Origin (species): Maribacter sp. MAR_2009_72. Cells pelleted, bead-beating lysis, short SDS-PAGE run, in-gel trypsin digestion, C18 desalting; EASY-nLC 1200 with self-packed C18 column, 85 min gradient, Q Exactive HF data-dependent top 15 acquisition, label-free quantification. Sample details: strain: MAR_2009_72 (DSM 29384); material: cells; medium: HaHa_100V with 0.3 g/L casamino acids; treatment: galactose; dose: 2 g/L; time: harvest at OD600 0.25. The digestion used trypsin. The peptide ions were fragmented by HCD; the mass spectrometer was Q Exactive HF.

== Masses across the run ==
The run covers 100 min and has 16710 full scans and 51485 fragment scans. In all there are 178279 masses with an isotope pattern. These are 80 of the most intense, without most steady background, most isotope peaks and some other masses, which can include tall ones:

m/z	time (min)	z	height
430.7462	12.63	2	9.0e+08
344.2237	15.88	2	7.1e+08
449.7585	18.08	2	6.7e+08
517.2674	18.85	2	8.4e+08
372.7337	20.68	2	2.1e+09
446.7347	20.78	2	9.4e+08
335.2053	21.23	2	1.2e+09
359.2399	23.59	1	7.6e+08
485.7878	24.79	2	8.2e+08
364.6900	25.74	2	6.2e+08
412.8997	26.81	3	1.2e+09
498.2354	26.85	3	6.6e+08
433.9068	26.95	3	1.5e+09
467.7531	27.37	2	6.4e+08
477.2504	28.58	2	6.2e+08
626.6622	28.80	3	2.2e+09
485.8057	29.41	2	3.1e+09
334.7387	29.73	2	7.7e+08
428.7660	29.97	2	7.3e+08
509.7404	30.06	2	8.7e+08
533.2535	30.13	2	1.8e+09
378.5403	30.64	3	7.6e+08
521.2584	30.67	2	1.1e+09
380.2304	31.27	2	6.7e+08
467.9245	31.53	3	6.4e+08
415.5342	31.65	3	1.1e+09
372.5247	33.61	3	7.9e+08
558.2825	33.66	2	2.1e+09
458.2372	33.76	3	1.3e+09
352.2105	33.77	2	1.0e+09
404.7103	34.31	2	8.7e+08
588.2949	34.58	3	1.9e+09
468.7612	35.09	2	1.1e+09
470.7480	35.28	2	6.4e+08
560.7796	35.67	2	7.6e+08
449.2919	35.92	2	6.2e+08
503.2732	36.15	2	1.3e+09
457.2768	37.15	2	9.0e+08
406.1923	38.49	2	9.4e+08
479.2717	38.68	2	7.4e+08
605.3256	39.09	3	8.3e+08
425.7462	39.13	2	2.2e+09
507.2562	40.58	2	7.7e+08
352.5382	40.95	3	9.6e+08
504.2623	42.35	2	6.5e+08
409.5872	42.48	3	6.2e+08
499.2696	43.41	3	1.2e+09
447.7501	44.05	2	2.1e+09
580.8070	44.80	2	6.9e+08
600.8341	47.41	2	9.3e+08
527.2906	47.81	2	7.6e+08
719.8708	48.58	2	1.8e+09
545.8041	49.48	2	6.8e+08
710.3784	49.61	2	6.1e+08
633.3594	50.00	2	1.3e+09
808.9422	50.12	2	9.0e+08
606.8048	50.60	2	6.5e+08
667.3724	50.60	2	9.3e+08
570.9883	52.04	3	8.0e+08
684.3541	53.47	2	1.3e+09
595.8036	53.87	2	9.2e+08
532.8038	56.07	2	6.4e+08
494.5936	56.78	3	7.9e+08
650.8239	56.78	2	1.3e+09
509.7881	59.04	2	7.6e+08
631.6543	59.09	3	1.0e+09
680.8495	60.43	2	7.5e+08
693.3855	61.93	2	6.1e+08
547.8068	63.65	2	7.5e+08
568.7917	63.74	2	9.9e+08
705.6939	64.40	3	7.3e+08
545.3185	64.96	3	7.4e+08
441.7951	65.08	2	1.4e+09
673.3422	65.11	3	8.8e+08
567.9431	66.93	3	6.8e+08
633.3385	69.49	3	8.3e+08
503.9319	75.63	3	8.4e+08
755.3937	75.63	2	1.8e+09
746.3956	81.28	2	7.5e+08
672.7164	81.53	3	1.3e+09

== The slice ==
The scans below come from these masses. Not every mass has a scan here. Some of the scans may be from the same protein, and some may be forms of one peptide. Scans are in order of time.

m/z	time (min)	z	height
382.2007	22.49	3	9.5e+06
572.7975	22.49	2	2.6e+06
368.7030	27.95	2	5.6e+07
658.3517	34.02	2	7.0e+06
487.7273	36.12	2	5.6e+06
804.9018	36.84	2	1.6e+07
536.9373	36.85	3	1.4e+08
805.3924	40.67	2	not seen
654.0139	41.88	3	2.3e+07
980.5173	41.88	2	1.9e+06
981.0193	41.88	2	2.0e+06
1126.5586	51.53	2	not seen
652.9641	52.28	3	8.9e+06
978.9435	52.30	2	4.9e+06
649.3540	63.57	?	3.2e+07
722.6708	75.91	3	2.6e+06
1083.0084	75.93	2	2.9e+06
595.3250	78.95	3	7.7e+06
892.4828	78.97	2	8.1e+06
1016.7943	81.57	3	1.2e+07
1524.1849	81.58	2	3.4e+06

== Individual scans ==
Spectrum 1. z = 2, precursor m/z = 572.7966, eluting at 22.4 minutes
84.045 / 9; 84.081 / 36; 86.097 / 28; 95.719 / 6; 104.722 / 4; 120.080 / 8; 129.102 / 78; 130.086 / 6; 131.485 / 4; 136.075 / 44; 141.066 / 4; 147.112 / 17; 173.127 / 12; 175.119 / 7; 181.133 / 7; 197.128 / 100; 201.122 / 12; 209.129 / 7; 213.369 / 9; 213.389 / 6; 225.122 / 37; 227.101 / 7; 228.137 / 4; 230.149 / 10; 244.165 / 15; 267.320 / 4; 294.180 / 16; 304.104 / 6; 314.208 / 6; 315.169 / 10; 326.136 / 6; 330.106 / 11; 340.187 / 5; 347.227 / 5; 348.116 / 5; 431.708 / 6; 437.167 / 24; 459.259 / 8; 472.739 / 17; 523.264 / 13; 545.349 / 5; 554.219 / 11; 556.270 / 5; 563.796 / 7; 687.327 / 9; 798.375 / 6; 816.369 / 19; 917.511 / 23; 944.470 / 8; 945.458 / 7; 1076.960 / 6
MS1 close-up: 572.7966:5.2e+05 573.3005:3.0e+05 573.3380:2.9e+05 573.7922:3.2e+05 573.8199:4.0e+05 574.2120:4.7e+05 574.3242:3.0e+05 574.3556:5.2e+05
Fragment ions: 147.112 = y1 +K, 294.180 = y2 +F, 687.327 = y5 +TYE, 816.369 = y6 +E, 944.470 = y7 +K, 472.739 = y7²⁺, 523.264 = y8²⁺ +T, 201.122 = b2 +VT, 129.102 = y1-H2O, 130.086 = y1-NH3, 798.375 = y6-H2O, 173.127 = a2, 563.796 = p-H2O²⁺, 84.045 = imm(E-H2O), 84.081 = imm(K-NH3), 120.080 = imm(F), 136.075 = imm(Y)
Sequences that fit:
1) VTKETYEFK	95%

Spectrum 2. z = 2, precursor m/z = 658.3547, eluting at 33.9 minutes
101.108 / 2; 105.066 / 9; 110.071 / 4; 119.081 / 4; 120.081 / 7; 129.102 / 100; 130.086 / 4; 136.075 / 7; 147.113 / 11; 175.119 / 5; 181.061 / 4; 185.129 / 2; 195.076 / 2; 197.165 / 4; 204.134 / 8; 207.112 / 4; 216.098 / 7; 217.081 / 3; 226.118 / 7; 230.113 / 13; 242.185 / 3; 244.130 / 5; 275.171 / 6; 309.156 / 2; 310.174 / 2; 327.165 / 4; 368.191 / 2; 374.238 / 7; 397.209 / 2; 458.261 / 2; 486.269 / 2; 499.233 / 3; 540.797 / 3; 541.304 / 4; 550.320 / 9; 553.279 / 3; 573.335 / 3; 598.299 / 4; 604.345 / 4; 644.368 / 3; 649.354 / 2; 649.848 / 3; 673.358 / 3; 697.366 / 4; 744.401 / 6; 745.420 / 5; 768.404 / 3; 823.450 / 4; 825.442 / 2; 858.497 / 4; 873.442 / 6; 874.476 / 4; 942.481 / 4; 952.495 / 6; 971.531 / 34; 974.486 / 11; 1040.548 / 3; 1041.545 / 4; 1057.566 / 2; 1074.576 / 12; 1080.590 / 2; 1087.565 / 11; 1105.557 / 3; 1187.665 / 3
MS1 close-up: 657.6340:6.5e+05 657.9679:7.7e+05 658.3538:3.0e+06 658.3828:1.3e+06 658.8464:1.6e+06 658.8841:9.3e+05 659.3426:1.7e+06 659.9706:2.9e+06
Fragment ions: 147.113 = y1 +K, 204.134 = y2 +G, 275.171 = y3 +A, 374.238 = y4 +V, 604.345 = y6 +MV, 874.476 = y9 +GNV, 971.531 = y10 +P, 486.269 = y10²⁺, 550.320 = y11²⁺ +K, 217.081 = b2 +TD, 942.481 = b9, 1041.545 = b10 +V, 129.102 = y1-H2O, 130.086 = y1-NH3, 327.165 = b3-H2O, 649.354 = p-H2O²⁺, 649.848 = p-NH3²⁺, 368.191 = int PGNV, 499.233 = int PGNVM, 598.299 = int PGNVMV, 101.108 = imm(K)
Sequences that fit:
1) TDKPGNVMVVAGK	99%

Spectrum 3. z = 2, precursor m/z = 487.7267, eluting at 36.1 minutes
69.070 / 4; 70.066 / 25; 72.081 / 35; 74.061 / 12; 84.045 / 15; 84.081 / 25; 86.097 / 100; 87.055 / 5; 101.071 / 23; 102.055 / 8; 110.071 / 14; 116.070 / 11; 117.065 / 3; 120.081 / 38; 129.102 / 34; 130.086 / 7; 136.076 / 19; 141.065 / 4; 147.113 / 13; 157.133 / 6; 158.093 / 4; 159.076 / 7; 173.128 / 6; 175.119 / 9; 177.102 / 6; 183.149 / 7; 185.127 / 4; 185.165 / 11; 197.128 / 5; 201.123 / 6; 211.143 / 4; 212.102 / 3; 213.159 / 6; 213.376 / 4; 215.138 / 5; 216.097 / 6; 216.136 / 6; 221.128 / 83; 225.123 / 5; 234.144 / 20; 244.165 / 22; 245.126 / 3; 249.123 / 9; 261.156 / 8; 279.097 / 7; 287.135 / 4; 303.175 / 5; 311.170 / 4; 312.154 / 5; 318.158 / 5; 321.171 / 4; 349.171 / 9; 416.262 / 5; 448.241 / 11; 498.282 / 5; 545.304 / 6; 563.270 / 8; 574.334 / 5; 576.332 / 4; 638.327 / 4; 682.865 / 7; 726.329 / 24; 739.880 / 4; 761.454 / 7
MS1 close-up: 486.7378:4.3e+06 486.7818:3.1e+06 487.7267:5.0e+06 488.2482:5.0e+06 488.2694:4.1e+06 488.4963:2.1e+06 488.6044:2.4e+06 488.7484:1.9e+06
Fragment ions: 147.113 = y1 +K, 234.144 = y2 +S, 349.171 = y3 +D, 448.241 = y4 +V, 563.270 = y5 +D, 726.329 = y6 +Y, 249.123 = b2 +TF, 129.102 = y1-H2O, 130.086 = y1-NH3, 216.136 = y2-H2O, 74.061 = a1, 221.128 = a2, 72.081 = imm(V), 84.081 = imm(K-NH3), 120.081 = imm(F), 136.076 = imm(Y)
Sequences that fit:
1) TFYDVDSK	99%

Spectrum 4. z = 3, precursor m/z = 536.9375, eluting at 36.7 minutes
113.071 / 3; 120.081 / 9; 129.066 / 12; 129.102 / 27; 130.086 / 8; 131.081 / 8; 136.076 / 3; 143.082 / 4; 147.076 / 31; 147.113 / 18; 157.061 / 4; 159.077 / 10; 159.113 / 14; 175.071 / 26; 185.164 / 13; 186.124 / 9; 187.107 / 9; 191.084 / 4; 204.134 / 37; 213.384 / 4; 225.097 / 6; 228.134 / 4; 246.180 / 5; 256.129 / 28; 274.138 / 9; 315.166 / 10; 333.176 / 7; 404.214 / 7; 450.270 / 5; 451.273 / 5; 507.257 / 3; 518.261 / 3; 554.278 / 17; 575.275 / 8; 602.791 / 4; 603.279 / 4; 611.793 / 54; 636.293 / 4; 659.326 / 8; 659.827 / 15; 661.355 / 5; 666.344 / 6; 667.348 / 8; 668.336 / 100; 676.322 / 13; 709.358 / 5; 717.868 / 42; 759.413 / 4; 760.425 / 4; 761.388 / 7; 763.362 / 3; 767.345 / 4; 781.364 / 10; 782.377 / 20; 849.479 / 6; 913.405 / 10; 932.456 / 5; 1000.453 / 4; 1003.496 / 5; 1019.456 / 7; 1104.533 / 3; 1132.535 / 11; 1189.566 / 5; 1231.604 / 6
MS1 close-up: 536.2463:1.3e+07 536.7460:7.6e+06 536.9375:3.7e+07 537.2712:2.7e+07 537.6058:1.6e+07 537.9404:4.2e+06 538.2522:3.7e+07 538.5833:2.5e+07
Fragment ions: 147.113 = y1 +K, 204.134 = y2 +G, 333.176 = y3 +E, 404.214 = y4 +A, 518.261 = y5 +N, 575.275 = y6 +G, 676.322 = y7 +T, 554.278 = y10²⁺ +RFQ, 611.793 = y11²⁺ +D, 668.336 = y12²⁺ +I, 717.868 = y13²⁺ +V, 761.388 = y14²⁺ +S, 175.071 = b2 +SS, 274.138 = b3 +V, 129.102 = y1-H2O, 130.086 = y1-NH3, 186.124 = y2-H2O, 187.107 = y2-NH3, 315.166 = y3-H2O, 602.791 = y11-H2O²⁺, 603.279 = y11-NH3²⁺, 659.326 = y12-H2O²⁺, 659.827 = y12-NH3²⁺, 709.358 = y13-NH3²⁺, 157.061 = b2-H2O, 256.129 = b3-H2O, 147.076 = a2, 131.081 = int TG-CO, 159.077 = int TG, 120.081 = imm(F)
Sequences that fit:
1) SSVIDRFQTGNAEGK	99%

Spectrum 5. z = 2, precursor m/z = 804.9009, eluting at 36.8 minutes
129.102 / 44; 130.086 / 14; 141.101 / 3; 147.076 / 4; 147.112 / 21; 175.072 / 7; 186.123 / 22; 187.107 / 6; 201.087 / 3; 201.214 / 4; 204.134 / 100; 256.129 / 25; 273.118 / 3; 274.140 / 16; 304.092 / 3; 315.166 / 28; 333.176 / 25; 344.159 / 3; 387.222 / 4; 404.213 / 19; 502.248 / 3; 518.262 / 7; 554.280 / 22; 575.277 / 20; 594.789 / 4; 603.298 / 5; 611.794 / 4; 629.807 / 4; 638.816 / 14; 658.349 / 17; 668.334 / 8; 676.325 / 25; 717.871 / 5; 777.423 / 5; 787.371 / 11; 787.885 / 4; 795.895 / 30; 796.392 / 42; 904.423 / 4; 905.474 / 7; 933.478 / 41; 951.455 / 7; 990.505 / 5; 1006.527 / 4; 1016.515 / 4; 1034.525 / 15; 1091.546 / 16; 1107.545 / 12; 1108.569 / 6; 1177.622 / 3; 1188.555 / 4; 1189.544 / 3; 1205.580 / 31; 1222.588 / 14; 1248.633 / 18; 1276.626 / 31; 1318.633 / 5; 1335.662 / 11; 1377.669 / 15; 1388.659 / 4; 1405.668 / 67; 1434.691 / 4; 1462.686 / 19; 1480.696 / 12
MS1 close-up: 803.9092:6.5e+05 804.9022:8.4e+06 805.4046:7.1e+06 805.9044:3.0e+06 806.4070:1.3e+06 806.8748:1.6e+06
The same neutral mass as scan 4, in a different charge state and at about the same time. The peaks in common include that scan's y3, y4, y6, y7, y10²⁺, y11²⁺, y12²⁺ and y13²⁺.
Fragment ions: 147.112 = y1 +K, 204.134 = y2 +G, 333.176 = y3 +E, 404.213 = y4 +A, 575.277 = y6 +GN, 676.325 = y7 +T, 951.455 = y9 +FQ, 1107.545 = y10 +R, 554.280 = y10²⁺, 1222.588 = y11 +D, 611.794 = y11²⁺, 1335.662 = y12 +I, 668.334 = y12²⁺, 717.871 = y13²⁺ +V, 175.072 = b2 +SS, 274.140 = b3 +V, 387.222 = b4 +I, 502.248 = b5 +D, 658.349 = b6 +R, 933.478 = b8 +FQ, 1034.525 = b9 +T, 1091.546 = b10 +G, 1205.580 = b11 +N, 603.298 = b11²⁺, 1276.626 = b12 +A, 638.816 = b12²⁺, 1405.668 = b13 +E, 1462.686 = b14 +G, 129.102 = y1-H2O, 130.086 = y1-NH3, 186.123 = y2-H2O, 187.107 = y2-NH3, 315.166 = y3-H2O, 1318.633 = y12-NH3, 256.129 = b3-H2O, 1016.515 = b9-H2O, 1188.555 = b11-NH3, 594.789 = b11-NH3²⁺, 629.807 = b12-H2O²⁺, 147.076 = a2, 1006.527 = a9, 1248.633 = a12, 1377.669 = a13, 1434.691 = a14, 795.895 = p-H2O²⁺, 796.392 = p-NH3²⁺, 201.087 = int AE, 273.118 = int TGN, 344.159 = int TGNA
Sequences that fit:
1) SSVIDRFQTGNAEGK	99%

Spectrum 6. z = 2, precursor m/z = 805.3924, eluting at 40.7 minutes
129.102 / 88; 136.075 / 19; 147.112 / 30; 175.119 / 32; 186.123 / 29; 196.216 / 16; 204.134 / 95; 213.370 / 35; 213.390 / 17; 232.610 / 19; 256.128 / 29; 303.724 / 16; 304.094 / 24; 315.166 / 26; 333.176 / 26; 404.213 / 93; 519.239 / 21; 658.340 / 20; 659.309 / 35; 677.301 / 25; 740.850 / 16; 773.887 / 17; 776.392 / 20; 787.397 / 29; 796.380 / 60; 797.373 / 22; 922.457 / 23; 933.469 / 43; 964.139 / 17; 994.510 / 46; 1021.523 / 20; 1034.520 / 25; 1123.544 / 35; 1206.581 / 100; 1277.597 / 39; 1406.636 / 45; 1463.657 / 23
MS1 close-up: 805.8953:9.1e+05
Relative to scan 4, the neutral mass is about 0.98 Da heavier. Shared peaks include scan 4's y1, y2, y3 and y4. Moved by the same mass: scan 4's y5 to 519.239, y7 to 677.301.
Fragment ions: 147.112 = y1 +K, 204.134 = y2 +G, 333.176 = y3 +E, 404.213 = y4 +A, 519.239 = y5 +N[Deamidated], 677.301 = y7 +TG, 658.340 = b6, 933.469 = b8 +FQ, 1034.520 = b9 +T, 1206.581 = b11 +GN[Deamidated], 1277.597 = b12 +A, 1406.636 = b13 +E, 1463.657 = b14 +G, 129.102 = y1-H2O, 186.123 = y2-H2O, 315.166 = y3-H2O, 659.309 = y7-H2O, 256.128 = b3-H2O, 787.397 = b7-H2O, 796.380 = p-H2O²⁺
Sequences that fit:
1) SSVIDRFQTGN[Deamidated]AEGK	98%

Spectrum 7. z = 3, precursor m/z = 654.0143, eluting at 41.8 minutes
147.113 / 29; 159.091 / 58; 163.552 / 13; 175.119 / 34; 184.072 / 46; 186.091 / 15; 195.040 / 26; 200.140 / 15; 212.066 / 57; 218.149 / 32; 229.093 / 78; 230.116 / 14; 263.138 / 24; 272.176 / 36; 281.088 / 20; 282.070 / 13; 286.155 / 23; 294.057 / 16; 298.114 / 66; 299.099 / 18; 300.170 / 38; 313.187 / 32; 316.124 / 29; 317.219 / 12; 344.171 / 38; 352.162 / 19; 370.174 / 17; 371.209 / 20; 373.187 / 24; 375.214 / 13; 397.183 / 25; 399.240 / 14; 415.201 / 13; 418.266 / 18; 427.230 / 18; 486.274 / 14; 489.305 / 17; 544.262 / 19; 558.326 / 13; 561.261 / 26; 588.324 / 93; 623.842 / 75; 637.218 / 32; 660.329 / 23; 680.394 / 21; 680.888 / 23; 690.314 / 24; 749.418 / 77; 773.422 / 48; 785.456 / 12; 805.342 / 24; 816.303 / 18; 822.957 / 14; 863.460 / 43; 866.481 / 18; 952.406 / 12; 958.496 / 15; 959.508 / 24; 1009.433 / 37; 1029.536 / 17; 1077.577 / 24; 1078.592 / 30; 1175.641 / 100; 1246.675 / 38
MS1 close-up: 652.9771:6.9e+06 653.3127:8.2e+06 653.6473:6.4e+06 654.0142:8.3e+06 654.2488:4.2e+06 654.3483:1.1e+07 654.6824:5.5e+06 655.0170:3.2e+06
Fragment ions: 147.113 = y1 +K, 218.149 = y2 +A, 317.219 = y3 +V, 418.266 = y4 +T, 489.305 = y5 +A, 749.418 = y7 +PY, 375.214 = y7²⁺, 863.460 = y8 +N, 1078.592 = y10 +SK, 1175.641 = y11 +P, 588.324 = y11²⁺, 1246.675 = y12 +A, 623.842 = y12²⁺, 773.422 = y14²⁺ +WL, 822.957 = y15²⁺ +V, 866.481 = y16²⁺ +S, 229.093 = b2 +NN, 316.124 = b3 +S, 200.140 = y2-H2O, 212.066 = b2-NH3, 298.114 = b3-H2O, 299.099 = b3-NH3, 397.183 = b4-H2O, 272.176 = int WL-CO, 286.155 = int VW, 300.170 = int WL, 313.187 = int PSK, 371.209 = int WLA, 373.187 = int SVW, 399.240 = int VWL, 427.230 = int PSKN, 486.274 = int SVWL, 159.091 = imm(W)
Sequences that fit:
1) NNSVWLAPSKNPYATVAK	99%
Another precursor seems to contribute: VSLGFDGGTENGR/2 at m/z 654.81, with 175.119 = y1, 690.314 = y7, 805.342 = y8, 952.406 = y9, 1009.433 = y10

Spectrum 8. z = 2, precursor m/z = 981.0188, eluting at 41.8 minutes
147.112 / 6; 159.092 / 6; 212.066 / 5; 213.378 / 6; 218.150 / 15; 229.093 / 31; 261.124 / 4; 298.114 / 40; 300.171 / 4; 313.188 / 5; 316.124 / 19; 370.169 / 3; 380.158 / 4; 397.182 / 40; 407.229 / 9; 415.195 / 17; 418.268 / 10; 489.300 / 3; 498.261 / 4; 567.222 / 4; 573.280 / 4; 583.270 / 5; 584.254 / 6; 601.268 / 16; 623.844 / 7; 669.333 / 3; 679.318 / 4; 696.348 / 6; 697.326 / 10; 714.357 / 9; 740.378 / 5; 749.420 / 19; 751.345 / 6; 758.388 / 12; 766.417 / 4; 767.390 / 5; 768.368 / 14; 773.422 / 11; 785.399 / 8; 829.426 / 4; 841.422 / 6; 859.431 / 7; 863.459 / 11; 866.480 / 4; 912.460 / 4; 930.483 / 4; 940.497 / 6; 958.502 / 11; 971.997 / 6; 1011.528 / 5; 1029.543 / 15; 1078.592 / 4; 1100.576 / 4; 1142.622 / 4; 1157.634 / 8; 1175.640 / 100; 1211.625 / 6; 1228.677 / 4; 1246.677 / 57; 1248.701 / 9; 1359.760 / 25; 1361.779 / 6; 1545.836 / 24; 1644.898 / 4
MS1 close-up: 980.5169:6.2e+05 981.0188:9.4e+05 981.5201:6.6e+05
Fragment ions: 147.112 = y1 +K, 218.150 = y2 +A, 418.268 = y4 +TV, 489.300 = y5 +A, 749.420 = y7 +PY, 863.459 = y8 +N, 1078.592 = y10 +SK, 1175.640 = y11 +P, 1246.677 = y12 +A, 623.844 = y12²⁺, 1359.760 = y13 +L, 1545.836 = y14 +W, 773.422 = y14²⁺, 1644.898 = y15 +V, 866.480 = y16²⁺ +S, 229.093 = b2 +NN, 316.124 = b3 +S, 415.195 = b4 +V, 601.268 = b5 +W, 714.357 = b6 +L, 785.399 = b7 +A, 1211.625 = b11, 1157.634 = y11-H2O, 1228.677 = y12-H2O, 212.066 = b2-NH3, 298.114 = b3-H2O, 397.182 = b4-H2O, 583.270 = b5-H2O, 584.254 = b5-NH3, 696.348 = b6-H2O, 697.326 = b6-NH3, 767.390 = b7-H2O, 768.368 = b7-NH3, 573.280 = a5, 971.997 = p-NH3²⁺, 261.124 = int PY, 300.171 = int WL, 313.188 = int PSK, 159.092 = imm(W)
Sequences that fit:
1) NNSVWLAPSKNPYATVAK as its M+1 isotope	99%

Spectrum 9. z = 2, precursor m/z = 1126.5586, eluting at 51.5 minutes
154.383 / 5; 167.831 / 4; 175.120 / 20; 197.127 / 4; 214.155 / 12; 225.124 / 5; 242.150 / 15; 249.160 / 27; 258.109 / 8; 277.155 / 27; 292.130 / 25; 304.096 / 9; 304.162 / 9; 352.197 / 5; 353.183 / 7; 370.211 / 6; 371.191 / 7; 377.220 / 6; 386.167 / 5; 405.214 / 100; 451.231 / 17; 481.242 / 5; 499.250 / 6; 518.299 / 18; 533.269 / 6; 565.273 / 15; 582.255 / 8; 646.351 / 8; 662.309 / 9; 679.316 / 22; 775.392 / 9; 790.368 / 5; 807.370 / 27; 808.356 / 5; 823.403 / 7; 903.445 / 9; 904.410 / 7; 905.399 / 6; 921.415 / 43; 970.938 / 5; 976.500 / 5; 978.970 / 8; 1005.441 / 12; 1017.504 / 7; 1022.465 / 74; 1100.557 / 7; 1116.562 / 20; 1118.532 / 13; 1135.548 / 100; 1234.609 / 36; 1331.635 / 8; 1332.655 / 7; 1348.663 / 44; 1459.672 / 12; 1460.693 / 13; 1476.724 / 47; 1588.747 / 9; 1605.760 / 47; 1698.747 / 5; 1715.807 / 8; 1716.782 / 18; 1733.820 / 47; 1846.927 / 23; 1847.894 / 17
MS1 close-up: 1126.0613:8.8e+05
Fragment ions: 175.120 = y1 +R, 304.162 = y2 +E, 451.231 = y3 +F, 565.273 = y4 +N, 679.316 = y5 +N, 807.370 = y6 +Q, 921.415 = y7 +N, 1022.465 = y8 +T, 1135.548 = y9 +L, 1234.609 = y10 +V, 1348.663 = y11 +N, 1476.724 = y12 +Q, 1605.760 = y13 +E, 1733.820 = y14 +Q, 1846.927 = y15 +I, 277.155 = b2 +IY, 405.214 = b3 +Q, 518.299 = b4 +I, 646.351 = b5 +Q, 775.392 = b6 +E, 903.445 = b7 +Q, 1017.504 = b8 +N, 1116.562 = b9 +V, 1005.441 = y8-NH3, 1118.532 = y9-NH3, 1331.635 = y11-NH3, 1459.672 = y12-NH3, 1588.747 = y13-NH3, 1715.807 = y14-H2O, 1716.782 = y14-NH3, 978.970 = y16-H2O²⁺, 249.160 = a2, 377.220 = a3, 214.155 = int QI-CO, 242.150 = int QI, 258.109 = int QE, 292.130 = int YQ, 353.183 = int IQE-H2O, 370.211 = int QIQ, 371.191 = int IQE, 386.167 = int QEQ, 499.250 = int QIQE, 533.269 = int YQIQ
Sequences that fit:
1) IYQIQEQNVLTNQNNFER as its M+1 isotope	99%

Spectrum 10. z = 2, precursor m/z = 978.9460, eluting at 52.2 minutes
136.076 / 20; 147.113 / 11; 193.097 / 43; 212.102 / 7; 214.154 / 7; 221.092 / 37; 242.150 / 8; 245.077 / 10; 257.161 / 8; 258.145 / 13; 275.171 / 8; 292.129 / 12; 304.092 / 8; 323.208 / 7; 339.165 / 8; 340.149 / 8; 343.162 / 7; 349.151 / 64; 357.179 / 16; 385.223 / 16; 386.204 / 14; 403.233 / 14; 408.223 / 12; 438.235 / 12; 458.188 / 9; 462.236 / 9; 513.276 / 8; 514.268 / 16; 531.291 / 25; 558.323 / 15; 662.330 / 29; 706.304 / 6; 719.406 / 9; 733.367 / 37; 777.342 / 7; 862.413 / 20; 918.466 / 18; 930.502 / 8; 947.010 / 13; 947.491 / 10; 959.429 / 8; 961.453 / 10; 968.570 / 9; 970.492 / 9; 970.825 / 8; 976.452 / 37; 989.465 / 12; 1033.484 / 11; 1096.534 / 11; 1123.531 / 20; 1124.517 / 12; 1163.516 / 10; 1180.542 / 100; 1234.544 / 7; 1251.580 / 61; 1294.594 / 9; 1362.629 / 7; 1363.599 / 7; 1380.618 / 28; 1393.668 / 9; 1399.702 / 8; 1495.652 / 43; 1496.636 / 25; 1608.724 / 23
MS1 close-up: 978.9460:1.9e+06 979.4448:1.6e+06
Fragment ions: 147.113 = y1 +K, 275.171 = y2 +Q, 403.233 = y3 +Q, 531.291 = y4 +Q, 662.330 = y5 +M, 733.367 = y6 +A, 862.413 = y7 +E, 976.452 = y8 +N, 1123.531 = y9 +F, 1180.542 = y10 +G, 1251.580 = y11 +A, 1380.618 = y12 +E, 1495.652 = y13 +D, 1608.724 = y14 +L, 221.092 = b2 +GY, 349.151 = b3 +Q, 462.236 = b4 +L, 706.304 = b6 +DE, 777.342 = b7 +A, 257.161 = y2-H2O, 258.145 = y2-NH3, 385.223 = y3-H2O, 386.204 = y3-NH3, 513.276 = y4-H2O, 514.268 = y4-NH3, 959.429 = y8-NH3, 1163.516 = y10-NH3, 1234.544 = y11-NH3, 1363.599 = y12-NH3, 193.097 = a2, 214.154 = int QL-CO, 242.150 = int QL, 245.077 = int DE, 292.129 = int YQ, 357.179 = int QLD, 136.076 = imm(Y)
Sequences that fit:
1) GYQLDEAGFNEAMQQQK	99%

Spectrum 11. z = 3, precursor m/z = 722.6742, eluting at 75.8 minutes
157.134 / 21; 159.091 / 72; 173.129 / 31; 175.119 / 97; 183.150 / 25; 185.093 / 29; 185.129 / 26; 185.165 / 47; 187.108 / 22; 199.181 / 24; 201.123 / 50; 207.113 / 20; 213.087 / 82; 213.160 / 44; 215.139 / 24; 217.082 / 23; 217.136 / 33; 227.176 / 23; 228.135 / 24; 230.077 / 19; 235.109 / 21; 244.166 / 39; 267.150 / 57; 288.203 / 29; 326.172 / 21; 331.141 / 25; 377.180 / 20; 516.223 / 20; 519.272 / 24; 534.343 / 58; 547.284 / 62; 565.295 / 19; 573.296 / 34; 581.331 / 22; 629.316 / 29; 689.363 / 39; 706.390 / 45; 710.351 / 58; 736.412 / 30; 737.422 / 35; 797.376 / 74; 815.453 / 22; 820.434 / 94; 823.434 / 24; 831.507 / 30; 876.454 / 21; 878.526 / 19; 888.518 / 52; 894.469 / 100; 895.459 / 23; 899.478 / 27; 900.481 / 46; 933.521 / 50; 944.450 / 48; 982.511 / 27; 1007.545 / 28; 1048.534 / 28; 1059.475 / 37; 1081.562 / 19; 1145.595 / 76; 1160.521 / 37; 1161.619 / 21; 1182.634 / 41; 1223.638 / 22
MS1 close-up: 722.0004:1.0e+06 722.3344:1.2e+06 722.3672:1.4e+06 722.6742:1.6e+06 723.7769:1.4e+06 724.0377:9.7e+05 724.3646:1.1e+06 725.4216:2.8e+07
Fragment ions: 175.119 = y1 +R, 288.203 = y2 +I, 534.343 = y4 +FV, 706.390 = y6 +GD, 820.434 = y7 +N, 933.521 = y8 +I, 1048.534 = y9 +D, 1145.595 = y10 +P, 573.296 = y10²⁺, 230.077 = b2 +ND, 689.363 = y6-NH3, 326.172 = int PDI
Sequences that fit:
1) NDQSYTYFPDINGDFVIR as its M+2 isotope	98%

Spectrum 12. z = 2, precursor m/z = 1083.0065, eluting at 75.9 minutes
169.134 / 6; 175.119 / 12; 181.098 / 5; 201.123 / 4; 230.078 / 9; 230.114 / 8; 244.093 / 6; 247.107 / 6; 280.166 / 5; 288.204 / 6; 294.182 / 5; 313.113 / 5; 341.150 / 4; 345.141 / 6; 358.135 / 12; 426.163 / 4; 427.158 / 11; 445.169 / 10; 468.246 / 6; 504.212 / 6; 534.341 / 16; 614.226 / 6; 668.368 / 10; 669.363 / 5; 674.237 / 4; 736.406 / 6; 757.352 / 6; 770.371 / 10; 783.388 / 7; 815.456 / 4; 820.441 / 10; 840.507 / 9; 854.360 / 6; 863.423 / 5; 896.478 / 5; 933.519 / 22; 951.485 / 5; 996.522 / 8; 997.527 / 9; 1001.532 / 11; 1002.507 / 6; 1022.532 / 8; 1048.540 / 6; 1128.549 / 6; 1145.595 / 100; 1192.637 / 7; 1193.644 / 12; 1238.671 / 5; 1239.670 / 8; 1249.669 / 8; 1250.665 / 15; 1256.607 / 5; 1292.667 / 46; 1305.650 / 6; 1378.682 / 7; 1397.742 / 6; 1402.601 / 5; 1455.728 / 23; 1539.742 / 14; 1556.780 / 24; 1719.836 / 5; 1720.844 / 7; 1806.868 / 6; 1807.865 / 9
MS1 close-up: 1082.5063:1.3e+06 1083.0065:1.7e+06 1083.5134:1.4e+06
Fragment ions: 175.119 = y1 +R, 288.204 = y2 +I, 534.341 = y4 +FV, 933.519 = y8, 1048.540 = y9 +D, 1145.595 = y10 +P, 1292.667 = y11 +F, 1455.728 = y12 +Y, 1556.780 = y13 +T, 1719.836 = y14 +Y, 1806.868 = y15 +S, 230.078 = b2 +ND, 358.135 = b3 +Q, 445.169 = b4 +S, 1539.742 = y13-NH3, 427.158 = b4-H2O, 244.093 = int DQ, 1720.844 = y14 iso1, 1807.865 = y15 iso1
Sequences that fit:
1) NDQSYTYFPDINGDFVIR as its M+1 isotope	99%

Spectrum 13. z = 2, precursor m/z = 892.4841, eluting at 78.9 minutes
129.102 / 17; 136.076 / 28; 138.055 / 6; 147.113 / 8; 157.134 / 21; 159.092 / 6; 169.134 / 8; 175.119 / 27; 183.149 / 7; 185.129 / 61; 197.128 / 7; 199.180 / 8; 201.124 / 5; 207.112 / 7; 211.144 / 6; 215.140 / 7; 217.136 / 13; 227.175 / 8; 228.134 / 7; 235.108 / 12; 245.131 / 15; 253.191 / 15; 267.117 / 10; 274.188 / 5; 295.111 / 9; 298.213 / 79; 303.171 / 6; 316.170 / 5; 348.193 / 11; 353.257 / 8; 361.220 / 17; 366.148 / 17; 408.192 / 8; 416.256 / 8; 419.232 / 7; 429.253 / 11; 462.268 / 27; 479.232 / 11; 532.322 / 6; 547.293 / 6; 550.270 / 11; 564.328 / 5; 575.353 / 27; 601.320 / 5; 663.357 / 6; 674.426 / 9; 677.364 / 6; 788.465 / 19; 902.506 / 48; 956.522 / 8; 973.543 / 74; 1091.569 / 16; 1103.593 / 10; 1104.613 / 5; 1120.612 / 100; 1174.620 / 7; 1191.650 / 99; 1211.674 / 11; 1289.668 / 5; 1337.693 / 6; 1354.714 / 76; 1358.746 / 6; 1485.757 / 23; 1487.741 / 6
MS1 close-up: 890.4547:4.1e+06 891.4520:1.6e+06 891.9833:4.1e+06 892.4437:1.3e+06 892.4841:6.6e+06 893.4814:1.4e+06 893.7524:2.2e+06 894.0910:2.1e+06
Fragment ions: 175.119 = y1 +R, 274.188 = y2 +V, 361.220 = y3 +S, 462.268 = y4 +T, 575.353 = y5 +L, 674.426 = y6 +V, 788.465 = y7 +N, 902.506 = y8 +N, 973.543 = y9 +A, 1120.612 = y10 +F, 1191.650 = y11 +A, 1354.714 = y12 +Y, 1485.757 = y13 +M, 185.129 = b2 +AL, 298.213 = b3 +L, 429.253 = b4 +M, 663.357 = b6 +YA, 956.522 = y9-NH3, 1103.593 = y10-NH3, 1174.620 = y11-NH3, 1337.693 = y12-NH3, 157.134 = a2, 197.128 = int LT-H2O, 199.180 = int LL-CO, 207.112 = int YA-CO, 215.140 = int LT, 217.136 = int LM-CO, 227.175 = int LL, 235.108 = int YA, 245.131 = int LM, 267.117 = int MY-CO, 295.111 = int MY, 366.148 = int MYA, 479.232 = int LMYA, 136.076 = imm(Y)
Sequences that fit:
1) ALLMYAFANNVLTSVR as its M+1 isotope	99%

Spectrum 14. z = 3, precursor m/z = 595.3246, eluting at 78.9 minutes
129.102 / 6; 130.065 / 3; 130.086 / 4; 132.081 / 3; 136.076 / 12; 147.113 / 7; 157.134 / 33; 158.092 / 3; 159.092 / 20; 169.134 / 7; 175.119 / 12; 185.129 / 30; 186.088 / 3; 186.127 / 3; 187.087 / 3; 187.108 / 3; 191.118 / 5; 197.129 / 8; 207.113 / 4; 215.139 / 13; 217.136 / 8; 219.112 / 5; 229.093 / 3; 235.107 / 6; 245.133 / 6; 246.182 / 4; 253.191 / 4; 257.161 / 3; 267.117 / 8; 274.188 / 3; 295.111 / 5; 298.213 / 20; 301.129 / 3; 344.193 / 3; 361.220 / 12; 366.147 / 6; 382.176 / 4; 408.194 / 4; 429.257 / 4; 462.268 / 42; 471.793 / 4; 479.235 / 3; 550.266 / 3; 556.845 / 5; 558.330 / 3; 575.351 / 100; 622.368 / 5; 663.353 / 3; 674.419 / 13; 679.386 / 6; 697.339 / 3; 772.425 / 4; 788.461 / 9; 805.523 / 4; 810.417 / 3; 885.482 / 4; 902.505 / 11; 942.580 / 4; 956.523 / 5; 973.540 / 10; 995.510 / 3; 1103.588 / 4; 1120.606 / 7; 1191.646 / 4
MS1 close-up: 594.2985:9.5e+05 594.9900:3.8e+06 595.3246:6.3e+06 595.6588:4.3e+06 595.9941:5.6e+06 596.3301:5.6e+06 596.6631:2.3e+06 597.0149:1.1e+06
Fragment ions: 175.119 = y1 +R, 274.188 = y2 +V, 361.220 = y3 +S, 462.268 = y4 +T, 575.351 = y5 +L, 674.419 = y6 +V, 788.461 = y7 +N, 902.505 = y8 +N, 973.540 = y9 +A, 1120.606 = y10 +F, 1191.646 = y11 +A, 185.129 = b2 +AL, 298.213 = b3 +L, 429.257 = b4 +M, 663.353 = b6 +YA, 810.417 = b7 +F, 995.510 = b9 +AN, 158.092 = y1-NH3, 257.161 = y2-NH3, 344.193 = y3-NH3, 558.330 = y5-NH3, 885.482 = y8-NH3, 956.523 = y9-NH3, 1103.588 = y10-NH3, 157.134 = a2, 186.088 = int AN, 187.108 = int SV, 191.118 = int AF-CO, 197.129 = int LT-H2O, 207.113 = int YA-CO, 215.139 = int LT, 217.136 = int LM-CO, 219.112 = int AF, 229.093 = int NN, 235.107 = int YA, 245.133 = int LM, 267.117 = int MY-CO, 295.111 = int MY, 366.147 = int MYA, 382.176 = int YAF, 408.194 = int LMY, 479.235 = int LMYA, 136.076 = imm(Y)
Sequences that fit:
1) ALLMYAFANNVLTSVR as its M+1 isotope	99%

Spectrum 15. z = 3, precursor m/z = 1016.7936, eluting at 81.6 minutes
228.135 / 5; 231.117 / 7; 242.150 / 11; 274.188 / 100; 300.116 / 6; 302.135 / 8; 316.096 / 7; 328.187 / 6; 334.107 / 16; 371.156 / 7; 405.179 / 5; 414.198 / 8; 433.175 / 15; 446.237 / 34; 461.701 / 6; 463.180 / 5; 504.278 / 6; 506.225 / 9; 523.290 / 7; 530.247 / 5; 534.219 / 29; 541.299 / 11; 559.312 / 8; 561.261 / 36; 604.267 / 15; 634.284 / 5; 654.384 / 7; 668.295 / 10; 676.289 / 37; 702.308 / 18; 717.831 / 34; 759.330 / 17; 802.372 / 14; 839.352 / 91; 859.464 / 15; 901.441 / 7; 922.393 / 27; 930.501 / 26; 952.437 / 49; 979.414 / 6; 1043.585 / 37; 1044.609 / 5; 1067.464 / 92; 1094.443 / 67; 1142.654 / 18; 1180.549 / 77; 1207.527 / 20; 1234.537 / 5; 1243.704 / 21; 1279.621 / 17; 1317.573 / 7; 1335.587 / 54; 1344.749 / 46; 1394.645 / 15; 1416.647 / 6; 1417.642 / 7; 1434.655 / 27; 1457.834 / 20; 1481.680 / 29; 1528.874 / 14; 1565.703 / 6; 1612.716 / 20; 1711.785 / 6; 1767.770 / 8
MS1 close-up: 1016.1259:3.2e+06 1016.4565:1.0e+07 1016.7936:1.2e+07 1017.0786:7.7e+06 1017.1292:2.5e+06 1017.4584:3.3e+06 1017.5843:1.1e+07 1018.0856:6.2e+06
Fragment ions: 274.188 = y2 +VR, 446.237 = y4 +GD, 561.261 = y5 +D, 676.289 = y6 +D, 839.352 = y7 +Y, 952.437 = y8 +I, 1067.464 = y9 +D, 1180.549 = y10 +L, 1279.621 = y11 +V, 1394.645 = y12 +D, 1481.680 = y13 +S, 1612.716 = y14 +M, 1711.785 = y15 +V, 463.180 = b4, 534.219 = b5 +A, 702.308 = b7 +PA, 759.330 = b8 +G, 922.393 = b9 +Y, 979.414 = b10 +G, 1094.443 = b11 +D, 1207.527 = b12 +L, 1335.587 = b13 +Q, 1434.655 = b14 +V, 1565.703 = b15 +M, 1317.573 = b13-H2O, 1416.647 = b14-H2O, 506.225 = a5, 228.135 = int QV, 231.117 = int VM, 242.150 = int LQ, 302.135 = int SDV, 316.096 = int MSD-H2O, 328.187 = int DVL, 334.107 = int MSD, 371.156 = int PSDA, 414.198 = int GDLQ, 433.175 = int VMSD, 1417.642 = b14-H2O iso1
Sequences that fit:
1) YPSDAPAGYGDLQVMSDVLDIYDDGDVR as its M+2 isotope	85%
2) PYSDAPAGYGDLQVMSDVLDIYDDGDVR as its M+2 isotope	10%
These differ by one swap of neighbours.

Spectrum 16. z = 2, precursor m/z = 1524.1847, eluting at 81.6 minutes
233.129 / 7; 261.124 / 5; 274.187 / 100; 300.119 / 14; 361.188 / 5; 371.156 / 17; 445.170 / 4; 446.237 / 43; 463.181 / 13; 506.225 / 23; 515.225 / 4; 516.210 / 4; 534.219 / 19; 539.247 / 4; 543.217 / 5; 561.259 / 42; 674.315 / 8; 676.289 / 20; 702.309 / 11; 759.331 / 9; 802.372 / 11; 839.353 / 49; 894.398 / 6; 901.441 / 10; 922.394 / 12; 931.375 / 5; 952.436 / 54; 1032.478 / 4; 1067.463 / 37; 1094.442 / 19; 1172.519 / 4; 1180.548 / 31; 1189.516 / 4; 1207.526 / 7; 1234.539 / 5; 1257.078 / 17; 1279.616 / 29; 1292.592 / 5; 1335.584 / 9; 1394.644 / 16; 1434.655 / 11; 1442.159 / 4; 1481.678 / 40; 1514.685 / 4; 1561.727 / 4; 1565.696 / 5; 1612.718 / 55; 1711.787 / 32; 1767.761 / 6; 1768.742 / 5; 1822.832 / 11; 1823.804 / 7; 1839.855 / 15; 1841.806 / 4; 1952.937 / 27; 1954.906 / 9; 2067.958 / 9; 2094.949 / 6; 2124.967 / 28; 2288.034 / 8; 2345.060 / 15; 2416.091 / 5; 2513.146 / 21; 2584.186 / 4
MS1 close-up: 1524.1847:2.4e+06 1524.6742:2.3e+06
Fragment ions: 274.187 = y2 +VR, 446.237 = y4 +GD, 561.259 = y5 +D, 676.289 = y6 +D, 839.353 = y7 +Y, 952.436 = y8 +I, 1067.463 = y9 +D, 1180.548 = y10 +L, 1279.616 = y11 +V, 1394.644 = y12 +D, 1481.678 = y13 +S, 1612.718 = y14 +M, 1711.787 = y15 +V, 1839.855 = y16 +Q, 1952.937 = y17 +L, 2067.958 = y18 +D, 2124.967 = y19 +G, 2288.034 = y20 +Y, 2345.060 = y21 +G, 2416.091 = y22 +A, 2513.146 = y23 +P, 1257.078 = y23²⁺, 2584.186 = y24 +A, 1292.592 = y24²⁺, 1442.159 = y27²⁺ +PSD, 261.124 = b2 +YP, 463.181 = b4 +SD, 534.219 = b5 +A, 702.309 = b7 +PA, 759.331 = b8 +G, 922.394 = b9 +Y, 1094.442 = b11 +GD, 1207.526 = b12 +L, 1335.584 = b13 +Q, 1434.655 = b14 +V, 1565.696 = b15 +M, 1767.761 = b17 +SD, 2094.949 = b20 +VLD, 1822.832 = y16-NH3, 445.170 = b4-H2O, 516.210 = b5-H2O, 1189.516 = b12-H2O, 233.129 = a2, 506.225 = a5, 674.315 = a7, 894.398 = a9, 1514.685 = p-H2O²⁺, 300.119 = int PSD, 371.156 = int PSDA, 539.247 = int PSDAPA
Sequences that fit:
1) YPSDAPAGYGDLQVMSDVLDIYDDGDVR as its M+1 isotope	99%

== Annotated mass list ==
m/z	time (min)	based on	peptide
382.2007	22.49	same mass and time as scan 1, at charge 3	VTKETYEFK
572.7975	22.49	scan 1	VTKETYEFK
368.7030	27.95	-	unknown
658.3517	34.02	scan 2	TDKPGNVMVVAGK
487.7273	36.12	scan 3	TFYDVDSK
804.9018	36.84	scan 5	SSVIDRFQTGNAEGK
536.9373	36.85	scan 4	SSVIDRFQTGNAEGK
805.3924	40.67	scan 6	SSVIDRFQTGN[Deamidated]AEGK
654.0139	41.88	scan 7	NNSVWLAPSKNPYATVAK
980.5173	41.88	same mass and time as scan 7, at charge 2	NNSVWLAPSKNPYATVAK
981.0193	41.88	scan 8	NNSVWLAPSKNPYATVAK as its M+1 isotope
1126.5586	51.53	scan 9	IYQIQEQNVLTNQNNFER as its M+1 isotope
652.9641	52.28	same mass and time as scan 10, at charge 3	GYQLDEAGFNEAMQQQK
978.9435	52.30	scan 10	GYQLDEAGFNEAMQQQK
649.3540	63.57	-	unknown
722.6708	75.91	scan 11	NDQSYTYFPDINGDFVIR as its M+2 isotope
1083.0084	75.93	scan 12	NDQSYTYFPDINGDFVIR as its M+1 isotope
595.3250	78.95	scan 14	ALLMYAFANNVLTSVR as its M+1 isotope
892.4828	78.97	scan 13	ALLMYAFANNVLTSVR as its M+1 isotope
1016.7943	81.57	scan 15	YPSDAPAGYGDLQVMSDVLDIYDDGDVR as its M+2 isotope
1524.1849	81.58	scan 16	YPSDAPAGYGDLQVMSDVLDIYDDGDVR as its M+1 isotope